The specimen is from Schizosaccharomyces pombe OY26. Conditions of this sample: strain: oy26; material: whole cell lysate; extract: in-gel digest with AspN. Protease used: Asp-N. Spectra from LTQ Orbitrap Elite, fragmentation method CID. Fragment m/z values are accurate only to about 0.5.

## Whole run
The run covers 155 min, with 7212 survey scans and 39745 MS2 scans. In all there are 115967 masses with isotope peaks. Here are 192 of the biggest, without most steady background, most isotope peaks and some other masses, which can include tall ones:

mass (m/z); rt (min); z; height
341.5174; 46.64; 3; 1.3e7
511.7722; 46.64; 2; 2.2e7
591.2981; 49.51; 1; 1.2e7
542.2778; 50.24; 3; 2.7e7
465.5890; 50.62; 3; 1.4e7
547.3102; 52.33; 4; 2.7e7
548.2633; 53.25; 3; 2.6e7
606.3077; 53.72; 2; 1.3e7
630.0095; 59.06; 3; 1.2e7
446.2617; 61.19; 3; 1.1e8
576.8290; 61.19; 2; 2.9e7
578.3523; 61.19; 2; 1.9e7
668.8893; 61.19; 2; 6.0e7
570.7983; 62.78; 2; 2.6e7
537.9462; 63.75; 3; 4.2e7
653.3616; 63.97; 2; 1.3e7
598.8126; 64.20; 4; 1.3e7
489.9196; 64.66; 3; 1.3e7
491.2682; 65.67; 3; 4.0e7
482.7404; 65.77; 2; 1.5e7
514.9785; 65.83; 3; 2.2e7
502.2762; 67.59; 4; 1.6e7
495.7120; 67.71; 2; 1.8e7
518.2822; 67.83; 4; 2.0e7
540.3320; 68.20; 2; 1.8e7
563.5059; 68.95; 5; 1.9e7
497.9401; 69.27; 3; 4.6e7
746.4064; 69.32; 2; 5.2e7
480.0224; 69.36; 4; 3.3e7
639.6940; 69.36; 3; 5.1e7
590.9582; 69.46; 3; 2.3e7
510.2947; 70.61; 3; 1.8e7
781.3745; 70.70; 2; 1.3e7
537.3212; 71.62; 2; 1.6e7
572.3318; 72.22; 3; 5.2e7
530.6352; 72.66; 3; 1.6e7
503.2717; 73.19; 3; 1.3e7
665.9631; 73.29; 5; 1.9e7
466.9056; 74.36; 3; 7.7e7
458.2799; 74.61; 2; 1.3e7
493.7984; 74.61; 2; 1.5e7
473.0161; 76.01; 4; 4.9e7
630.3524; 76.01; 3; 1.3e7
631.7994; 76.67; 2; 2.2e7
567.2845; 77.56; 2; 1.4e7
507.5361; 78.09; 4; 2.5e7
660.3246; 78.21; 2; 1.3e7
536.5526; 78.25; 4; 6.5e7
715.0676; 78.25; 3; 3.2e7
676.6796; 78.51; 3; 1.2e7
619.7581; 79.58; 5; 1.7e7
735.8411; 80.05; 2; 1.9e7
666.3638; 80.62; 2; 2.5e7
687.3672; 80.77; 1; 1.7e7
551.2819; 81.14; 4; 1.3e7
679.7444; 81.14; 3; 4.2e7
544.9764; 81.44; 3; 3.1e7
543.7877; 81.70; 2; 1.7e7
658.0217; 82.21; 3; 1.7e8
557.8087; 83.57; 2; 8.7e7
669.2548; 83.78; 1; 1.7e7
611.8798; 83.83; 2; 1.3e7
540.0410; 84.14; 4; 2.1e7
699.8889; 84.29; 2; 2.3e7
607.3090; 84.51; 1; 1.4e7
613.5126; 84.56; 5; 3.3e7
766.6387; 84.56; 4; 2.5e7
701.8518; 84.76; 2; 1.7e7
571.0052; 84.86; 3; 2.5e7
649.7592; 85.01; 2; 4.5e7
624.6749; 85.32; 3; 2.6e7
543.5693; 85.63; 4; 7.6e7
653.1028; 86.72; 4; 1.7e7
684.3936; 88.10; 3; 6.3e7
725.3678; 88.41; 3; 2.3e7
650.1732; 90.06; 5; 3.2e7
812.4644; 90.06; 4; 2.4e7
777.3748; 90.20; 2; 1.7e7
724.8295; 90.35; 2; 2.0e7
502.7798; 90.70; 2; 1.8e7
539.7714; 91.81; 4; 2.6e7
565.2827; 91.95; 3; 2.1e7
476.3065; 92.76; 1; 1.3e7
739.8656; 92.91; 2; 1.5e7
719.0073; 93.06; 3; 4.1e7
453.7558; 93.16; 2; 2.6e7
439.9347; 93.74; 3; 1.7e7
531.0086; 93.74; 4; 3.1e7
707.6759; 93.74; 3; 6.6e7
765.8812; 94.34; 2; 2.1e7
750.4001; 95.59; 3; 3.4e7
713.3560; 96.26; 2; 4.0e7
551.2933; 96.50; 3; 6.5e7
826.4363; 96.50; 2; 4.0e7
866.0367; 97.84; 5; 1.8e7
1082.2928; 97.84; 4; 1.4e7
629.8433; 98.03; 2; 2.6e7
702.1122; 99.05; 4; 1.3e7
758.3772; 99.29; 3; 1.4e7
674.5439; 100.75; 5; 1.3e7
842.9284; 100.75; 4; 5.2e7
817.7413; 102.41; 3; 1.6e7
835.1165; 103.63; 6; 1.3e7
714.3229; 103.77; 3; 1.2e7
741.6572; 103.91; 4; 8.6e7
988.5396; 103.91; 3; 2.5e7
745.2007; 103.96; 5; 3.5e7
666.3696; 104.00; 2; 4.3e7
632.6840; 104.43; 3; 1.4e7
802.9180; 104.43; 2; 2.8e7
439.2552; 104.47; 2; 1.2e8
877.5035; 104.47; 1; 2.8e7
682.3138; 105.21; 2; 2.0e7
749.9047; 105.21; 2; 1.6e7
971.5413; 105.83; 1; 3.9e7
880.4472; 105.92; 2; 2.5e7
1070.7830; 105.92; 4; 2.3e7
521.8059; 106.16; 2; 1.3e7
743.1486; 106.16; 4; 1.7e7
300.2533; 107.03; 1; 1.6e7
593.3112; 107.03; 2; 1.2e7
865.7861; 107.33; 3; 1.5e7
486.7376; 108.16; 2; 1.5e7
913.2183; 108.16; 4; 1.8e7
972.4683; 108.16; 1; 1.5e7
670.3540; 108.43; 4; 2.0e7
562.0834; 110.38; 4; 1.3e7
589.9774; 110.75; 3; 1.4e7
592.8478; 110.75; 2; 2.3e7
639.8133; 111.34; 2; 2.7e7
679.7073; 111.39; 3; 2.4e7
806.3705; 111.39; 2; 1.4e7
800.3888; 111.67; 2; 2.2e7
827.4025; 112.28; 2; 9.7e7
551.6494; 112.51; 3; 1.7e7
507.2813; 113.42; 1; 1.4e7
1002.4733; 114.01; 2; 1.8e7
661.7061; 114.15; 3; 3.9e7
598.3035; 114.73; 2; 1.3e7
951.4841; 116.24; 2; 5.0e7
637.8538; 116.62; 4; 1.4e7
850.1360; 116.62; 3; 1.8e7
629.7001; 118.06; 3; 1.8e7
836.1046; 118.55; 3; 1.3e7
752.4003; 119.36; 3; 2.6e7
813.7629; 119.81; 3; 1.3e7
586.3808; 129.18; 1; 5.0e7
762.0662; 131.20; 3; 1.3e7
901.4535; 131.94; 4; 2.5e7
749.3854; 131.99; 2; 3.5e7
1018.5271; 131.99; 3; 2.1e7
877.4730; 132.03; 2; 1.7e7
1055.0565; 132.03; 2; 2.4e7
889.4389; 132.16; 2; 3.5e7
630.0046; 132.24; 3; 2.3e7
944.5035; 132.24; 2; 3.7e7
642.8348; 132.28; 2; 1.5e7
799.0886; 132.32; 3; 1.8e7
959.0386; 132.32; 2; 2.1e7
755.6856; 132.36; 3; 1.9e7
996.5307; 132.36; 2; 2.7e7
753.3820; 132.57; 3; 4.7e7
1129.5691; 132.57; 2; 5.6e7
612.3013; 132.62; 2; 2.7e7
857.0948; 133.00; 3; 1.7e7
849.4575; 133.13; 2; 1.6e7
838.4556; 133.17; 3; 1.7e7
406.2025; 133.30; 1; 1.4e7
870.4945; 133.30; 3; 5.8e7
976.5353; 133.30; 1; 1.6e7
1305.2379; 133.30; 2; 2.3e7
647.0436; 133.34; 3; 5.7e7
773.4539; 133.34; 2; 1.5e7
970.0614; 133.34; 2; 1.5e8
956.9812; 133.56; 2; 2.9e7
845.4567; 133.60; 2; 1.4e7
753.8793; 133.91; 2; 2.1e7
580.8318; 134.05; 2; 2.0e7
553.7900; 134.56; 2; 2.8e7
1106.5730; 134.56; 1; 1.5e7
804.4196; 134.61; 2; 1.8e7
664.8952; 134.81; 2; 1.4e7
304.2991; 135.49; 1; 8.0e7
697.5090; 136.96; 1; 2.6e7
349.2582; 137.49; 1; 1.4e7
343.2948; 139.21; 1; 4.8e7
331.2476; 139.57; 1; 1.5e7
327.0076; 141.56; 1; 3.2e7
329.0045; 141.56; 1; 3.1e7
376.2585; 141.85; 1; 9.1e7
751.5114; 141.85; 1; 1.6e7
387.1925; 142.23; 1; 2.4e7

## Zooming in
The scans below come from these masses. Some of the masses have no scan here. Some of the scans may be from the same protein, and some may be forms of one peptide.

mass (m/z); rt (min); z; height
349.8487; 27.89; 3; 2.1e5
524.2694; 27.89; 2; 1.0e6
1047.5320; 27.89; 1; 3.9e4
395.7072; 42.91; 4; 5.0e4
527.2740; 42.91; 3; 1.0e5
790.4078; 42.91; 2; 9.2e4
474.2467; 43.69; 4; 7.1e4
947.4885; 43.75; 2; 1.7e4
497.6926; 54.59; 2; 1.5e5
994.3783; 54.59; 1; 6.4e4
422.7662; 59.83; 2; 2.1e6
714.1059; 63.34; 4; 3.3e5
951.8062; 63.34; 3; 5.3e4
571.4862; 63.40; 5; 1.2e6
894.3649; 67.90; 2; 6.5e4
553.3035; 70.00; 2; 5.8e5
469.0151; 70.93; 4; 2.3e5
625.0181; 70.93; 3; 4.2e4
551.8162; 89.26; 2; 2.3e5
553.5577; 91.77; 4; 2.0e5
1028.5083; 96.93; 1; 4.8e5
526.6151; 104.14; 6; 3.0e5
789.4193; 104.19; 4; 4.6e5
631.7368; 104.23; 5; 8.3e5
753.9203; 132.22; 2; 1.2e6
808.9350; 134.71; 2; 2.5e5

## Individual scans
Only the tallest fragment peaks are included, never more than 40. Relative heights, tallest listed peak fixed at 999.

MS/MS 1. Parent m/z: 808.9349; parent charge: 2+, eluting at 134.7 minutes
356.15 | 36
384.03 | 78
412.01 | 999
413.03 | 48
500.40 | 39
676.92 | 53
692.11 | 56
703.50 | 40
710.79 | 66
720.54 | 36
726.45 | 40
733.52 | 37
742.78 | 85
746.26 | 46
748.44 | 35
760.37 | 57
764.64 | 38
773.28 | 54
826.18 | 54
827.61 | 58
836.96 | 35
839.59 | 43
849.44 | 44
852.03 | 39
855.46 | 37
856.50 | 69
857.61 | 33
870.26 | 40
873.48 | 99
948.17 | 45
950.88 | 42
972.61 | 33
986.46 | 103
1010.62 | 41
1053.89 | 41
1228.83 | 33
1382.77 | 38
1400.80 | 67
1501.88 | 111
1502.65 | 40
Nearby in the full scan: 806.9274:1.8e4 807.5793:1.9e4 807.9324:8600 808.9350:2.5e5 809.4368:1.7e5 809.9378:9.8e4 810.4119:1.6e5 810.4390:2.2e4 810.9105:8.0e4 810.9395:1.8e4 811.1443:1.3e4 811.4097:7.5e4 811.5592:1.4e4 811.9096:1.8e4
Annotation:
1501.88: y14 or b14
986.46: b9
873.48: b8
856.50: b8-NH3
1400.80: b13
760.37: b7
839.59: y8-H2O
726.45: y7-H2O
1382.77: b13-H2O
855.46: b8-H2O
1228.83: b11
Best candidate: DISTETIILELTATP
Est. probability: 90%
Source protein: Probable acetolactate synthase small subunit (SPBC14C8.04, O60086)

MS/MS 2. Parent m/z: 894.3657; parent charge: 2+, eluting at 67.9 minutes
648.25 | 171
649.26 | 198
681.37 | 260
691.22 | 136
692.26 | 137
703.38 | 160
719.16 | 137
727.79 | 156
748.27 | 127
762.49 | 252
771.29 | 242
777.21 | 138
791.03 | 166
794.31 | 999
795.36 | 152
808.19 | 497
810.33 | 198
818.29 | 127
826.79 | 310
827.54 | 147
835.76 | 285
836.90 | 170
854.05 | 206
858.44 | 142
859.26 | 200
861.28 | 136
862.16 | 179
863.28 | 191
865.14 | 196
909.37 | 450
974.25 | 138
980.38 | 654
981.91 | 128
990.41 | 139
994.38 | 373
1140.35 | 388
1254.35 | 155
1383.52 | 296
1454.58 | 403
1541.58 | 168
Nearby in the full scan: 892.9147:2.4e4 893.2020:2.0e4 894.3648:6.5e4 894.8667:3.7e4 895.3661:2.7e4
Annotation:
794.31: b6
980.38: b8
808.19: y7
909.37: b7
1454.58: b12
1140.35: b9
994.38: y9
1383.52: b11
681.37: b5
771.29: b13(2+)
648.25: y6
1541.58: b13
727.79: b12(2+)
1254.35: b10
795.36: b6+i
777.21: b6-NH3
692.26: b11(2+)
861.28: y8-H2O
Best candidate: DYNKC(cam)IDAC(cam)NEASEV
Est. probability: 99%
Source protein: Heat shock protein sti1 homolog (sti1, Q9USI5)

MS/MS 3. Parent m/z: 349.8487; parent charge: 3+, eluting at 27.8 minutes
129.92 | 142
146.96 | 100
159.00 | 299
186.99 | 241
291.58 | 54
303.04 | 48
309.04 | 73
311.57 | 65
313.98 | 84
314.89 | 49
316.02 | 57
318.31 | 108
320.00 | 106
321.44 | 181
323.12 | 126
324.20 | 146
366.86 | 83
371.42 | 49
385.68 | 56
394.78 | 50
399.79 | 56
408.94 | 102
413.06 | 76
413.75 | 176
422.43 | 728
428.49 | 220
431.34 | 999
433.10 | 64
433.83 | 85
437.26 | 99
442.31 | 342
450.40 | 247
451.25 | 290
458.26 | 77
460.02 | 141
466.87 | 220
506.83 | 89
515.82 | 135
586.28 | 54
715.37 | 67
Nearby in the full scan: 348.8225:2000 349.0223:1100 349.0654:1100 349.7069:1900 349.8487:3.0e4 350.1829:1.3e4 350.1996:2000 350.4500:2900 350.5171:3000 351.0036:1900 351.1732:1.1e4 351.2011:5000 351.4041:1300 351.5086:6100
Annotation:
431.34: y7(2+)
422.43: y7-H2O(2+)
442.31: b8-H2O(2+)
159.00: a2
451.25: b8(2+)
186.99: b2
466.87: y8(2+)
146.96: y1
366.86: y6(2+)
715.37: y6-NH3
311.57: y8(3+)
316.02: b3
385.68: b7-H2O(2+)
586.28: y5-H2O
394.78: b7(2+)
Best candidate: DAEKSKELQ
Est. probability: 99%
Source protein: Heat shock protein sti1 homolog (sti1, Q9USI5)

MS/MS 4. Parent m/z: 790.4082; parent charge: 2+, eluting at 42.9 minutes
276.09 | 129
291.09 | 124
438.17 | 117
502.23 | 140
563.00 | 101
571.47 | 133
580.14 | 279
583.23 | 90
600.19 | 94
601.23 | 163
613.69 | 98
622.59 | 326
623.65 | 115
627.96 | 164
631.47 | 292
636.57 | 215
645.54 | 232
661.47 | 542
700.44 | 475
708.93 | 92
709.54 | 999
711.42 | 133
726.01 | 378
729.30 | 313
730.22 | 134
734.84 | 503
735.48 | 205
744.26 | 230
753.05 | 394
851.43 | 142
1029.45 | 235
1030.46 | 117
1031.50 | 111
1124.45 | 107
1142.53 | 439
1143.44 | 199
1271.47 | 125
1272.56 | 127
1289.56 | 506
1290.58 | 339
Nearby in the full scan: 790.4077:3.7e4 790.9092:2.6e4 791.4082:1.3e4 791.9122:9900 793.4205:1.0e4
Annotation:
709.54: b12(2+)
661.47: y12(2+)
1289.56: b11
1142.53: b10
753.05: b13(2+)
726.01: y13(2+)
1290.58: b11+i
729.30: b6
1029.45: b9
1143.44: b10+i
601.23: b5
851.43: y8
502.23: b4
730.22: b6+i
711.42: b6-H2O
1272.56: b11-NH3
291.09: y3
1030.46: b9+i
438.17: y4
1124.45: b10-H2O
583.23: b5-H2O
Best candidate: EESRVKGNELFKSG
Est. probability: 99%
Source protein: Heat shock protein sti1 homolog (sti1, Q9USI5)

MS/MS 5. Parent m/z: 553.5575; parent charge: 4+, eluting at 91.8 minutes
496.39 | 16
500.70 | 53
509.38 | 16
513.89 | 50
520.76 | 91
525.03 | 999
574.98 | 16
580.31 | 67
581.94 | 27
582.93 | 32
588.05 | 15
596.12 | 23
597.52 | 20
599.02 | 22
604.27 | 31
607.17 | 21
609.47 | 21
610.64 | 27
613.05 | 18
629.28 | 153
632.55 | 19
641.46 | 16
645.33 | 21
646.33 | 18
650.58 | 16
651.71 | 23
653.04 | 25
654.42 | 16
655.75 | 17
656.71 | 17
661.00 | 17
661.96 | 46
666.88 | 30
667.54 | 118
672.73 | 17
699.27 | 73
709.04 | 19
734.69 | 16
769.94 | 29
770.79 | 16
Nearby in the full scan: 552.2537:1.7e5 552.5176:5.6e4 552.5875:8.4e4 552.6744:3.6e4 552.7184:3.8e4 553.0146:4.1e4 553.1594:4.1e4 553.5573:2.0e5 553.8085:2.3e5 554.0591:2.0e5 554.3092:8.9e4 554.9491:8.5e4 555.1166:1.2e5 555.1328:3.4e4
Annotation:
525.03: y9(2+)
629.28: y16(3+)
667.54: y17(3+)
653.04: y11(2+)
Best candidate: DPNFAKAYVRKAQALFMLK
Est. probability: 99%
Source protein: Heat shock protein sti1 homolog (sti1, Q9USI5)

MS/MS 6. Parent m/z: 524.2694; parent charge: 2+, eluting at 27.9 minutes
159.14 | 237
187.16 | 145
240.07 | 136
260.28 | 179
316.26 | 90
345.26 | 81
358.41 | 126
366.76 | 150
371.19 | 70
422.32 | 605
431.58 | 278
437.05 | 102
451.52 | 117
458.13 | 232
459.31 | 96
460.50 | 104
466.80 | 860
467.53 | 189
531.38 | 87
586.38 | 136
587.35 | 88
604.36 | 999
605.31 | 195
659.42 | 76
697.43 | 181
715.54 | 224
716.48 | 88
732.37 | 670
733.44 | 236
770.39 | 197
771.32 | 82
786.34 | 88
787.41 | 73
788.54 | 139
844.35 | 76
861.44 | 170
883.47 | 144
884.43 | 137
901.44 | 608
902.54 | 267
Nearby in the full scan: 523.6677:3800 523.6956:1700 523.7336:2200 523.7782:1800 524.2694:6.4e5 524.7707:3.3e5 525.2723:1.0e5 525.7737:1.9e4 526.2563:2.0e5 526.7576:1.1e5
Same neutral mass as scan 3, in a different charge state and at about the same time. Shared peaks include scan 3's b2, b3, y6(2+), y7(2+) and y8(2+).
Annotation:
604.36: y5
466.80: y8(2+)
732.37: y6
901.44: b8
422.32: y7-H2O(2+)
431.58: y7(2+)
902.54: b8+i
159.14: a2
733.44: y6+i
770.39: b7-H2O
605.31: y5+i
260.28: y2
861.44: y7
366.76: y6(2+)
187.16: b2
883.47: b8-H2O
788.54: b7
586.38: y5-H2O
316.26: b3
531.38: b5
771.32: b7-H2O+i
844.35: y7-NH3
659.42: b6
371.19: y3-H2O
Best candidate: DAEKSKELQ
Est. probability: 99%
Source protein: Heat shock protein sti1 homolog (sti1, Q9USI5)

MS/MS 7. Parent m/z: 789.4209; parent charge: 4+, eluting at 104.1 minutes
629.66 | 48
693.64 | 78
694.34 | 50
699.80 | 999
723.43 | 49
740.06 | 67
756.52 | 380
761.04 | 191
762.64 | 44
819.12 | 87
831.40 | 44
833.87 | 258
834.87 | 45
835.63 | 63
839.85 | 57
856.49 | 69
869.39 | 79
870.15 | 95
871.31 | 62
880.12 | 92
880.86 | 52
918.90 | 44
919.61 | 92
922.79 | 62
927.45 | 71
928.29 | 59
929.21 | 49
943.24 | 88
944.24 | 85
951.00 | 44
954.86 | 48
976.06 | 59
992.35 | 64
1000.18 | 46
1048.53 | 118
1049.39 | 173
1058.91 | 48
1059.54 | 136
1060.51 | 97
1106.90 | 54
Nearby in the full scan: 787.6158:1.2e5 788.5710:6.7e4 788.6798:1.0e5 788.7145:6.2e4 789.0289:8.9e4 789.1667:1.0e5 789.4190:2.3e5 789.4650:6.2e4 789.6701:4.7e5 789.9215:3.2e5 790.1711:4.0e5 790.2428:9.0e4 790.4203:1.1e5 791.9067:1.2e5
Annotation:
699.80: y18(3+)
833.87: y14(2+)
1049.39: y9
1059.54: b9
1048.53: y18(2+)
1060.51: b9+i
880.12: y23(3+)
943.24: y16(2+)
869.39: y15(2+)
831.40: b7
Best candidate: DC(cam)NKAIELDPNFAKAYVRKAQALFMLK
Est. probability: 90%
Source protein: Heat shock protein sti1 homolog (sti1, Q9USI5)

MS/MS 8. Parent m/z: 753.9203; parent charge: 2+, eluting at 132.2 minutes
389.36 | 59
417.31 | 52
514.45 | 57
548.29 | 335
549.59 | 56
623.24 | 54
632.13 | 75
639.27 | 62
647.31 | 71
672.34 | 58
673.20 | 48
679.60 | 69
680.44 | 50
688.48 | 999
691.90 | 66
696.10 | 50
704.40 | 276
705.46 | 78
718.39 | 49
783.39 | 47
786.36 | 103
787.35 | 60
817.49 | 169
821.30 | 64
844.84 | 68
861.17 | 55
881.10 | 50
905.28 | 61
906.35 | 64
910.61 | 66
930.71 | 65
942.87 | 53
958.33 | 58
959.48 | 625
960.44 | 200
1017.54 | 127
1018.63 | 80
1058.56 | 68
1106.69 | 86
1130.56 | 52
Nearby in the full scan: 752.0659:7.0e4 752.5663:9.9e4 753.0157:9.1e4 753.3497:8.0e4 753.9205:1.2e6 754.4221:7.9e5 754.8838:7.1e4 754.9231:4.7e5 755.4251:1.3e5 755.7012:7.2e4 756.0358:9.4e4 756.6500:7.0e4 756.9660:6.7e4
Annotation:
688.48: b12(2+)
959.48: b8
548.29: y5
704.40: y6
960.44: b8+i
817.49: y7
1017.54: y9
786.36: b7-NH3
1018.63: y9+i
705.46: y6+i
787.35: b7-NH3+i
672.34: b6-H2O
Best candidate: DNFLSLLRPYGVL
Est. probability: 99%
Source protein: Probable acetolactate synthase small subunit (SPBC14C8.04, O60086)

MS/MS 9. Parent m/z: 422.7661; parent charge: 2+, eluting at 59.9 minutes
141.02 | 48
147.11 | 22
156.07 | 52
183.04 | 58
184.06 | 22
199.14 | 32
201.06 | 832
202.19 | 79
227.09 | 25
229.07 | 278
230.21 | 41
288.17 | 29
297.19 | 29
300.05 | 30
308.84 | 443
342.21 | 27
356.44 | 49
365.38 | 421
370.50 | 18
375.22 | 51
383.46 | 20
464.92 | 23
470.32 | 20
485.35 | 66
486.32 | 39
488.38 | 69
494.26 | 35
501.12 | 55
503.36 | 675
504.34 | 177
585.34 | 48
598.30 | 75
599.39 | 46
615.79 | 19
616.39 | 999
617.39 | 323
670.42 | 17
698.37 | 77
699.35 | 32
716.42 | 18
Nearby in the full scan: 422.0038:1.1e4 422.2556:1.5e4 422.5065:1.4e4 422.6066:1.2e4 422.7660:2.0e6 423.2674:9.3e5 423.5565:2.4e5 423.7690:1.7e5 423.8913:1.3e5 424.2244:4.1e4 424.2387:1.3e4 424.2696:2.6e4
Annotation:
616.39: y5
201.06: a2
503.36: y4
308.84: y5(2+)
365.38: y6(2+)
617.39: y5+i
229.07: b2
504.34: y4+i
698.37: b6
598.30: y5-H2O
485.35: y4-H2O
585.34: b5
699.35: b6+i
342.21: b3
147.11: y1
Best candidate: DILSRLK
Est. probability: 95%
Source protein: Heat shock protein sti1 homolog (sti1, Q9USI5) (or a close relative)

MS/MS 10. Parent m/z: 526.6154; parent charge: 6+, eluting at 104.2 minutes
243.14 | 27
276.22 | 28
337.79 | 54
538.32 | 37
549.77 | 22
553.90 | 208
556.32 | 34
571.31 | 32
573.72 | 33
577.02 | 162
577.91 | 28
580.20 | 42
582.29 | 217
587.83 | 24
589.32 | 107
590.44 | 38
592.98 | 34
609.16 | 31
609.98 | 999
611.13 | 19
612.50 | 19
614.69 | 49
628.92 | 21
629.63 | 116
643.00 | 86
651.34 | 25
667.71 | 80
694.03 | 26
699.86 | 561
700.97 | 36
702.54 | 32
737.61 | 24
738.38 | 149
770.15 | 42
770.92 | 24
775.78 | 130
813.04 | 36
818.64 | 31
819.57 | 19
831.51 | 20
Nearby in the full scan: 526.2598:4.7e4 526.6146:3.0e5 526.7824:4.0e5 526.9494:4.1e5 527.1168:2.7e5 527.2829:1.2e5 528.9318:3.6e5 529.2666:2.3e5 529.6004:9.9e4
Annotation:
699.86: y18(3+)
775.78: y20(3+)
589.32: b5
590.44: b5+i
538.32: y4
702.54: b6
571.31: b5-H2O
276.22: b2
651.34: y5
831.51: b7
Best candidate: DC(cam)NKAIELDPNFAKAYVRKAQALFMLK
Est. probability: 90%
Source protein: Heat shock protein sti1 homolog (sti1, Q9USI5)

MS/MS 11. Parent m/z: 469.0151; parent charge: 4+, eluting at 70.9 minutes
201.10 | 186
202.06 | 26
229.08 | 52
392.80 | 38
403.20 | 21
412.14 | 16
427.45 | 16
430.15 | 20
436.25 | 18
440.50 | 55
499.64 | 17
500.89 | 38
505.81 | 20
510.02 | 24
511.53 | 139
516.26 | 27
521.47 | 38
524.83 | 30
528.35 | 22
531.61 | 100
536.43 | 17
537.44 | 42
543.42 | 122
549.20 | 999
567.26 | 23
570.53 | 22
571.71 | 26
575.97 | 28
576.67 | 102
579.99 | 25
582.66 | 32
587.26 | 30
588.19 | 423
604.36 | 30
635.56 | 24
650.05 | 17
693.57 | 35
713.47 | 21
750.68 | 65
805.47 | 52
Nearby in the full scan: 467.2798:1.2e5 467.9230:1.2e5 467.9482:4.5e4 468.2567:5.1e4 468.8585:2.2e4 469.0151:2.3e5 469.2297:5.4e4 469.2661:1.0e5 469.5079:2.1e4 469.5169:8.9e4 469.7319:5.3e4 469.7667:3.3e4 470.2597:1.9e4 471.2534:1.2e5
Annotation:
549.20: y14(3+)
588.19: y10(2+)
201.10: a2
511.53: y13(3+)
543.42: y14-H2O(3+) or y14-NH3(3+)
576.67: b15(3+)
229.08: b2
604.36: y5
587.26: y5-NH3
635.56: b11(2+)
567.26: b5-H2O
Best candidate: DILSRLKDAEKSKELQ
Est. probability: 90%
Source protein: Heat shock protein sti1 homolog (sti1, Q9USI5)

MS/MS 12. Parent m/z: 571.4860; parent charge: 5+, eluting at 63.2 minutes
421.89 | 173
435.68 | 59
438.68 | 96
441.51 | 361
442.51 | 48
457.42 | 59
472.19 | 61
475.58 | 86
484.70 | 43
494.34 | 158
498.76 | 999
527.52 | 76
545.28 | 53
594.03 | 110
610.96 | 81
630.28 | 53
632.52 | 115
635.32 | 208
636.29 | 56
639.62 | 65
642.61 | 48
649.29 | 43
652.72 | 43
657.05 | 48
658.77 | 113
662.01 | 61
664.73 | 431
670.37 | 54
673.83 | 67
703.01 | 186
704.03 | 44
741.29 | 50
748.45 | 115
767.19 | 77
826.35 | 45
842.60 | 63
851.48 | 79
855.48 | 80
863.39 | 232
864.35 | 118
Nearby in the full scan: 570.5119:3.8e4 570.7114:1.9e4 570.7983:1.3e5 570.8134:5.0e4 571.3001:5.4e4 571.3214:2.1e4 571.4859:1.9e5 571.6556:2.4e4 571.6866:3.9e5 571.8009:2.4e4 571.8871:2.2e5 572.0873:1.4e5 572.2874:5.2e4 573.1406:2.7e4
Annotation:
664.73: y18(3+)
441.51: y12(3+)
863.39: b7
635.32: b5
864.35: b7+i
748.45: b6
594.03: y16(3+)
851.48: y8
472.19: b4
636.29: b5+i
Best candidate: DREAYIDPDKAEESRVKGNELFKSG
Est. probability: 99%
Source protein: Heat shock protein sti1 homolog (sti1, Q9USI5)

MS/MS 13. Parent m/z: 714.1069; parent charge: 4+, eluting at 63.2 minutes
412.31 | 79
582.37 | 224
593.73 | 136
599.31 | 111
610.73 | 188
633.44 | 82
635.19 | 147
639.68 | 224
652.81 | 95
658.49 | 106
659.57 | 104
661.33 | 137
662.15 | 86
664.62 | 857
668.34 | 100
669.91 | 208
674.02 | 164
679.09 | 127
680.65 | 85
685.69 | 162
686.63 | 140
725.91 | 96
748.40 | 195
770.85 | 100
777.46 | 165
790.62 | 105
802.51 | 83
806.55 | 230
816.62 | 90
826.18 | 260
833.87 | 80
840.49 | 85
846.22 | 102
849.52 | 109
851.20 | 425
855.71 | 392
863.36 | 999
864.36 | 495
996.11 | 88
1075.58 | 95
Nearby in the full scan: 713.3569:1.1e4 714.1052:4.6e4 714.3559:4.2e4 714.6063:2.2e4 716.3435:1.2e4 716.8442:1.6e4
Same neutral mass as scan 12, at another charge and at about the same time. Shared peaks include scan 12's b5, b6, b7, y8 and y18(3+).
Annotation:
863.36: b7
664.62: y18(3+)
864.36: b7+i
851.20: y8
826.18: y15(2+)
748.40: b6
635.19: b5
661.33: y12(2+)
790.62: y14(2+)
846.22: b7-NH3
725.91: y13(2+)
1075.58: b9
996.11: y18(2+)
Best candidate: DREAYIDPDKAEESRVKGNELFKSG
Est. probability: 99%
Source protein: Heat shock protein sti1 homolog (sti1, Q9USI5)

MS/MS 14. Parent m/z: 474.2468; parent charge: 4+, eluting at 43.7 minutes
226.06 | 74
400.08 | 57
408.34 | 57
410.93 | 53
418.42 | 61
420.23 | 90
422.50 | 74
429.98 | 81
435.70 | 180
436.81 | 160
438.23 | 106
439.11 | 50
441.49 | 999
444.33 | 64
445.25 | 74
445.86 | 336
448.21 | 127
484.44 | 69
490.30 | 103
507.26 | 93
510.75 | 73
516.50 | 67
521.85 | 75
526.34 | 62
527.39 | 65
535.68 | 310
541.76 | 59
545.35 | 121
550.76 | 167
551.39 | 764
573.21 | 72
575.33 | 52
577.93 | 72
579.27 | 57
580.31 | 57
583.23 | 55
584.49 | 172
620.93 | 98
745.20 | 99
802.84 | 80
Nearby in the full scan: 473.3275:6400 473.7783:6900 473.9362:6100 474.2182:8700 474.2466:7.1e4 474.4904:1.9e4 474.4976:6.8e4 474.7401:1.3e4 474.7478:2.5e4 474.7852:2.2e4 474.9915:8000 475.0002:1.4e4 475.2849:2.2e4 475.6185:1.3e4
Annotation:
441.49: y12(3+)
551.39: y5
535.68: b14(3+)
550.76: b10(2+)
438.23: y4
490.30: y9(2+)
420.23: y4-H2O
226.06: b2-H2O
573.21: b5
444.33: b4
Best candidate: DKAEESRVKGNELFKSG
Est. probability: 99%
Source protein: Heat shock protein sti1 homolog (sti1, Q9USI5)

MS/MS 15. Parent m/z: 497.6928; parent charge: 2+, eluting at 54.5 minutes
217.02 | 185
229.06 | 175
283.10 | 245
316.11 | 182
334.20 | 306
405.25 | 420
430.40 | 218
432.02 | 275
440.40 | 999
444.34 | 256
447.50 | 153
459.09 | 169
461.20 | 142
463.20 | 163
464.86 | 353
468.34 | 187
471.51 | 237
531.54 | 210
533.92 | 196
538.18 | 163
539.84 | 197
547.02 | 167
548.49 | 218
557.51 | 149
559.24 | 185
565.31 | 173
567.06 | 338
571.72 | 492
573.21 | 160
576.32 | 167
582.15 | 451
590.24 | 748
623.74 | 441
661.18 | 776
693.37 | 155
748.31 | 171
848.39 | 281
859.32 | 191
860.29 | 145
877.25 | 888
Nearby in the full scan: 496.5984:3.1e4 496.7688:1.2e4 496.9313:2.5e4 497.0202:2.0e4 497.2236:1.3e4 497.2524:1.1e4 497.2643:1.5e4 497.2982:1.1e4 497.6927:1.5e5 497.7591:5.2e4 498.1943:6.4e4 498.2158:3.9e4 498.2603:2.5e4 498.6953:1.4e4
Relative to scan 2, the neutral mass is about 793.35 Da lighter. Moved by the same mass: that scan's b10 to 461.20 (b4 here), b11 to 590.24 (b5 here), b12 to 661.18 (b6 here), b13 to 748.31 (b7 here).
Annotation:
877.25: b8
661.18: b6
590.24: b5
405.25: y4
334.20: y3
859.32: b8-H2O
316.11: y3-H2O
748.31: b7
573.21: b5-NH3
461.20: b4
Best candidate: DAC(cam)NEASEV
Est. probability: 99%
Source protein: Heat shock protein sti1 homolog (sti1, Q9USI5)

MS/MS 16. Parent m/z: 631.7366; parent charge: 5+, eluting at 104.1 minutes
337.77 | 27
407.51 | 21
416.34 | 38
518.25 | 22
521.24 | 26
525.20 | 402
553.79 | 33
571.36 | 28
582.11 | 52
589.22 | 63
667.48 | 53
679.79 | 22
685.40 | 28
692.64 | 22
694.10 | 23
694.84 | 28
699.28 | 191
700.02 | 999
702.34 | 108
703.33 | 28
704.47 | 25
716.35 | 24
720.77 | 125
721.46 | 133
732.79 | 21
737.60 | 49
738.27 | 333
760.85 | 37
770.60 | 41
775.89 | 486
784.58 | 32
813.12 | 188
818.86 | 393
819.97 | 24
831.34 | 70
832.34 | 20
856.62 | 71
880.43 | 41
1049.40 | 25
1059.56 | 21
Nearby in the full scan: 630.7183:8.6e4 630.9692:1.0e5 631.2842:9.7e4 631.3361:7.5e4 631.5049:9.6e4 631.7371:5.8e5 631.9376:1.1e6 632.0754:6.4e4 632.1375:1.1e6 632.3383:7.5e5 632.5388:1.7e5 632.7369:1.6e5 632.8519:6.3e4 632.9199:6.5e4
Same neutral mass as scan 10, at another charge and at about the same time. Shared peaks include that scan's b5, b6, b7 and y20(3+).
Annotation:
775.89: y20(3+)
525.20: y9(2+)
818.86: y21(3+)
702.34: b6
831.34: b7
589.22: b5
416.34: b7(2+)
703.33: b6+i
518.25: b4
1059.56: b9
Best candidate: DC(cam)NKAIELDPNFAKAYVRKAQALFMLK
Est. probability: 90%
Source protein: Heat shock protein sti1 homolog (sti1, Q9USI5)

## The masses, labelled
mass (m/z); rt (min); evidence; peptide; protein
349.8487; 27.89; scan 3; DAEKSKELQ; sti1
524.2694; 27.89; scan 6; DAEKSKELQ; sti1
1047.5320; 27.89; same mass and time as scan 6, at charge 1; DAEKSKELQ; sti1
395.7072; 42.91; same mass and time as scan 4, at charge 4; EESRVKGNELFKSG; sti1
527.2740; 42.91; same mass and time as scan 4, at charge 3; EESRVKGNELFKSG; sti1
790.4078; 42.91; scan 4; EESRVKGNELFKSG; sti1
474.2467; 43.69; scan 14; DKAEESRVKGNELFKSG; sti1
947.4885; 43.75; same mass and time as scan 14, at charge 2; DKAEESRVKGNELFKSG; sti1
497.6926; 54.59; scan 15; DAC(cam)NEASEV; sti1
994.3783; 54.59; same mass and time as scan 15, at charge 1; DAC(cam)NEASEV; sti1
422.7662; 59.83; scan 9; DILSRLK; sti1 (or a close relative)
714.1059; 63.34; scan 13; DREAYIDPDKAEESRVKGNELFKSG; sti1
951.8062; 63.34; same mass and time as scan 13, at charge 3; DREAYIDPDKAEESRVKGNELFKSG; sti1
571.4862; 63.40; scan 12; DREAYIDPDKAEESRVKGNELFKSG; sti1
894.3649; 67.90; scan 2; DYNKC(cam)IDAC(cam)NEASEV; sti1
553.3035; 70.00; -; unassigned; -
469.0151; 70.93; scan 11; DILSRLKDAEKSKELQ; sti1
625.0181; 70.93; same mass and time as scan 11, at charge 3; DILSRLKDAEKSKELQ; sti1
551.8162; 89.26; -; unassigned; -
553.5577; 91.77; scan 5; DPNFAKAYVRKAQALFMLK; sti1
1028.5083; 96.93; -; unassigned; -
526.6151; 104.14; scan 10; DC(cam)NKAIELDPNFAKAYVRKAQALFMLK; sti1
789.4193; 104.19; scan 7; DC(cam)NKAIELDPNFAKAYVRKAQALFMLK; sti1
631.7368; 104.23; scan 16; DC(cam)NKAIELDPNFAKAYVRKAQALFMLK; sti1
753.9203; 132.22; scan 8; DNFLSLLRPYGVL; SPBC14C8.04
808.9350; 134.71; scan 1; DISTETIILELTATP; SPBC14C8.04

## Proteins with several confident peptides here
- Scans 1 and 8: 2 peptides of Probable acetolactate synthase small subunit (SPBC14C8.04, O60086). These scans cover residues 222-236 and 240-252 of its 289 residues.
- Scans 2, 3, 4, 5, 6, 7, 9, 10, 11, 12, 13, 14, 15 and 16: 10 peptides of Heat shock protein sti1 homolog (sti1, Q9USI5). These scans cover residues 373-413 and 455-496 of its 591 residues. 1 of the peptides could also come from a close relative.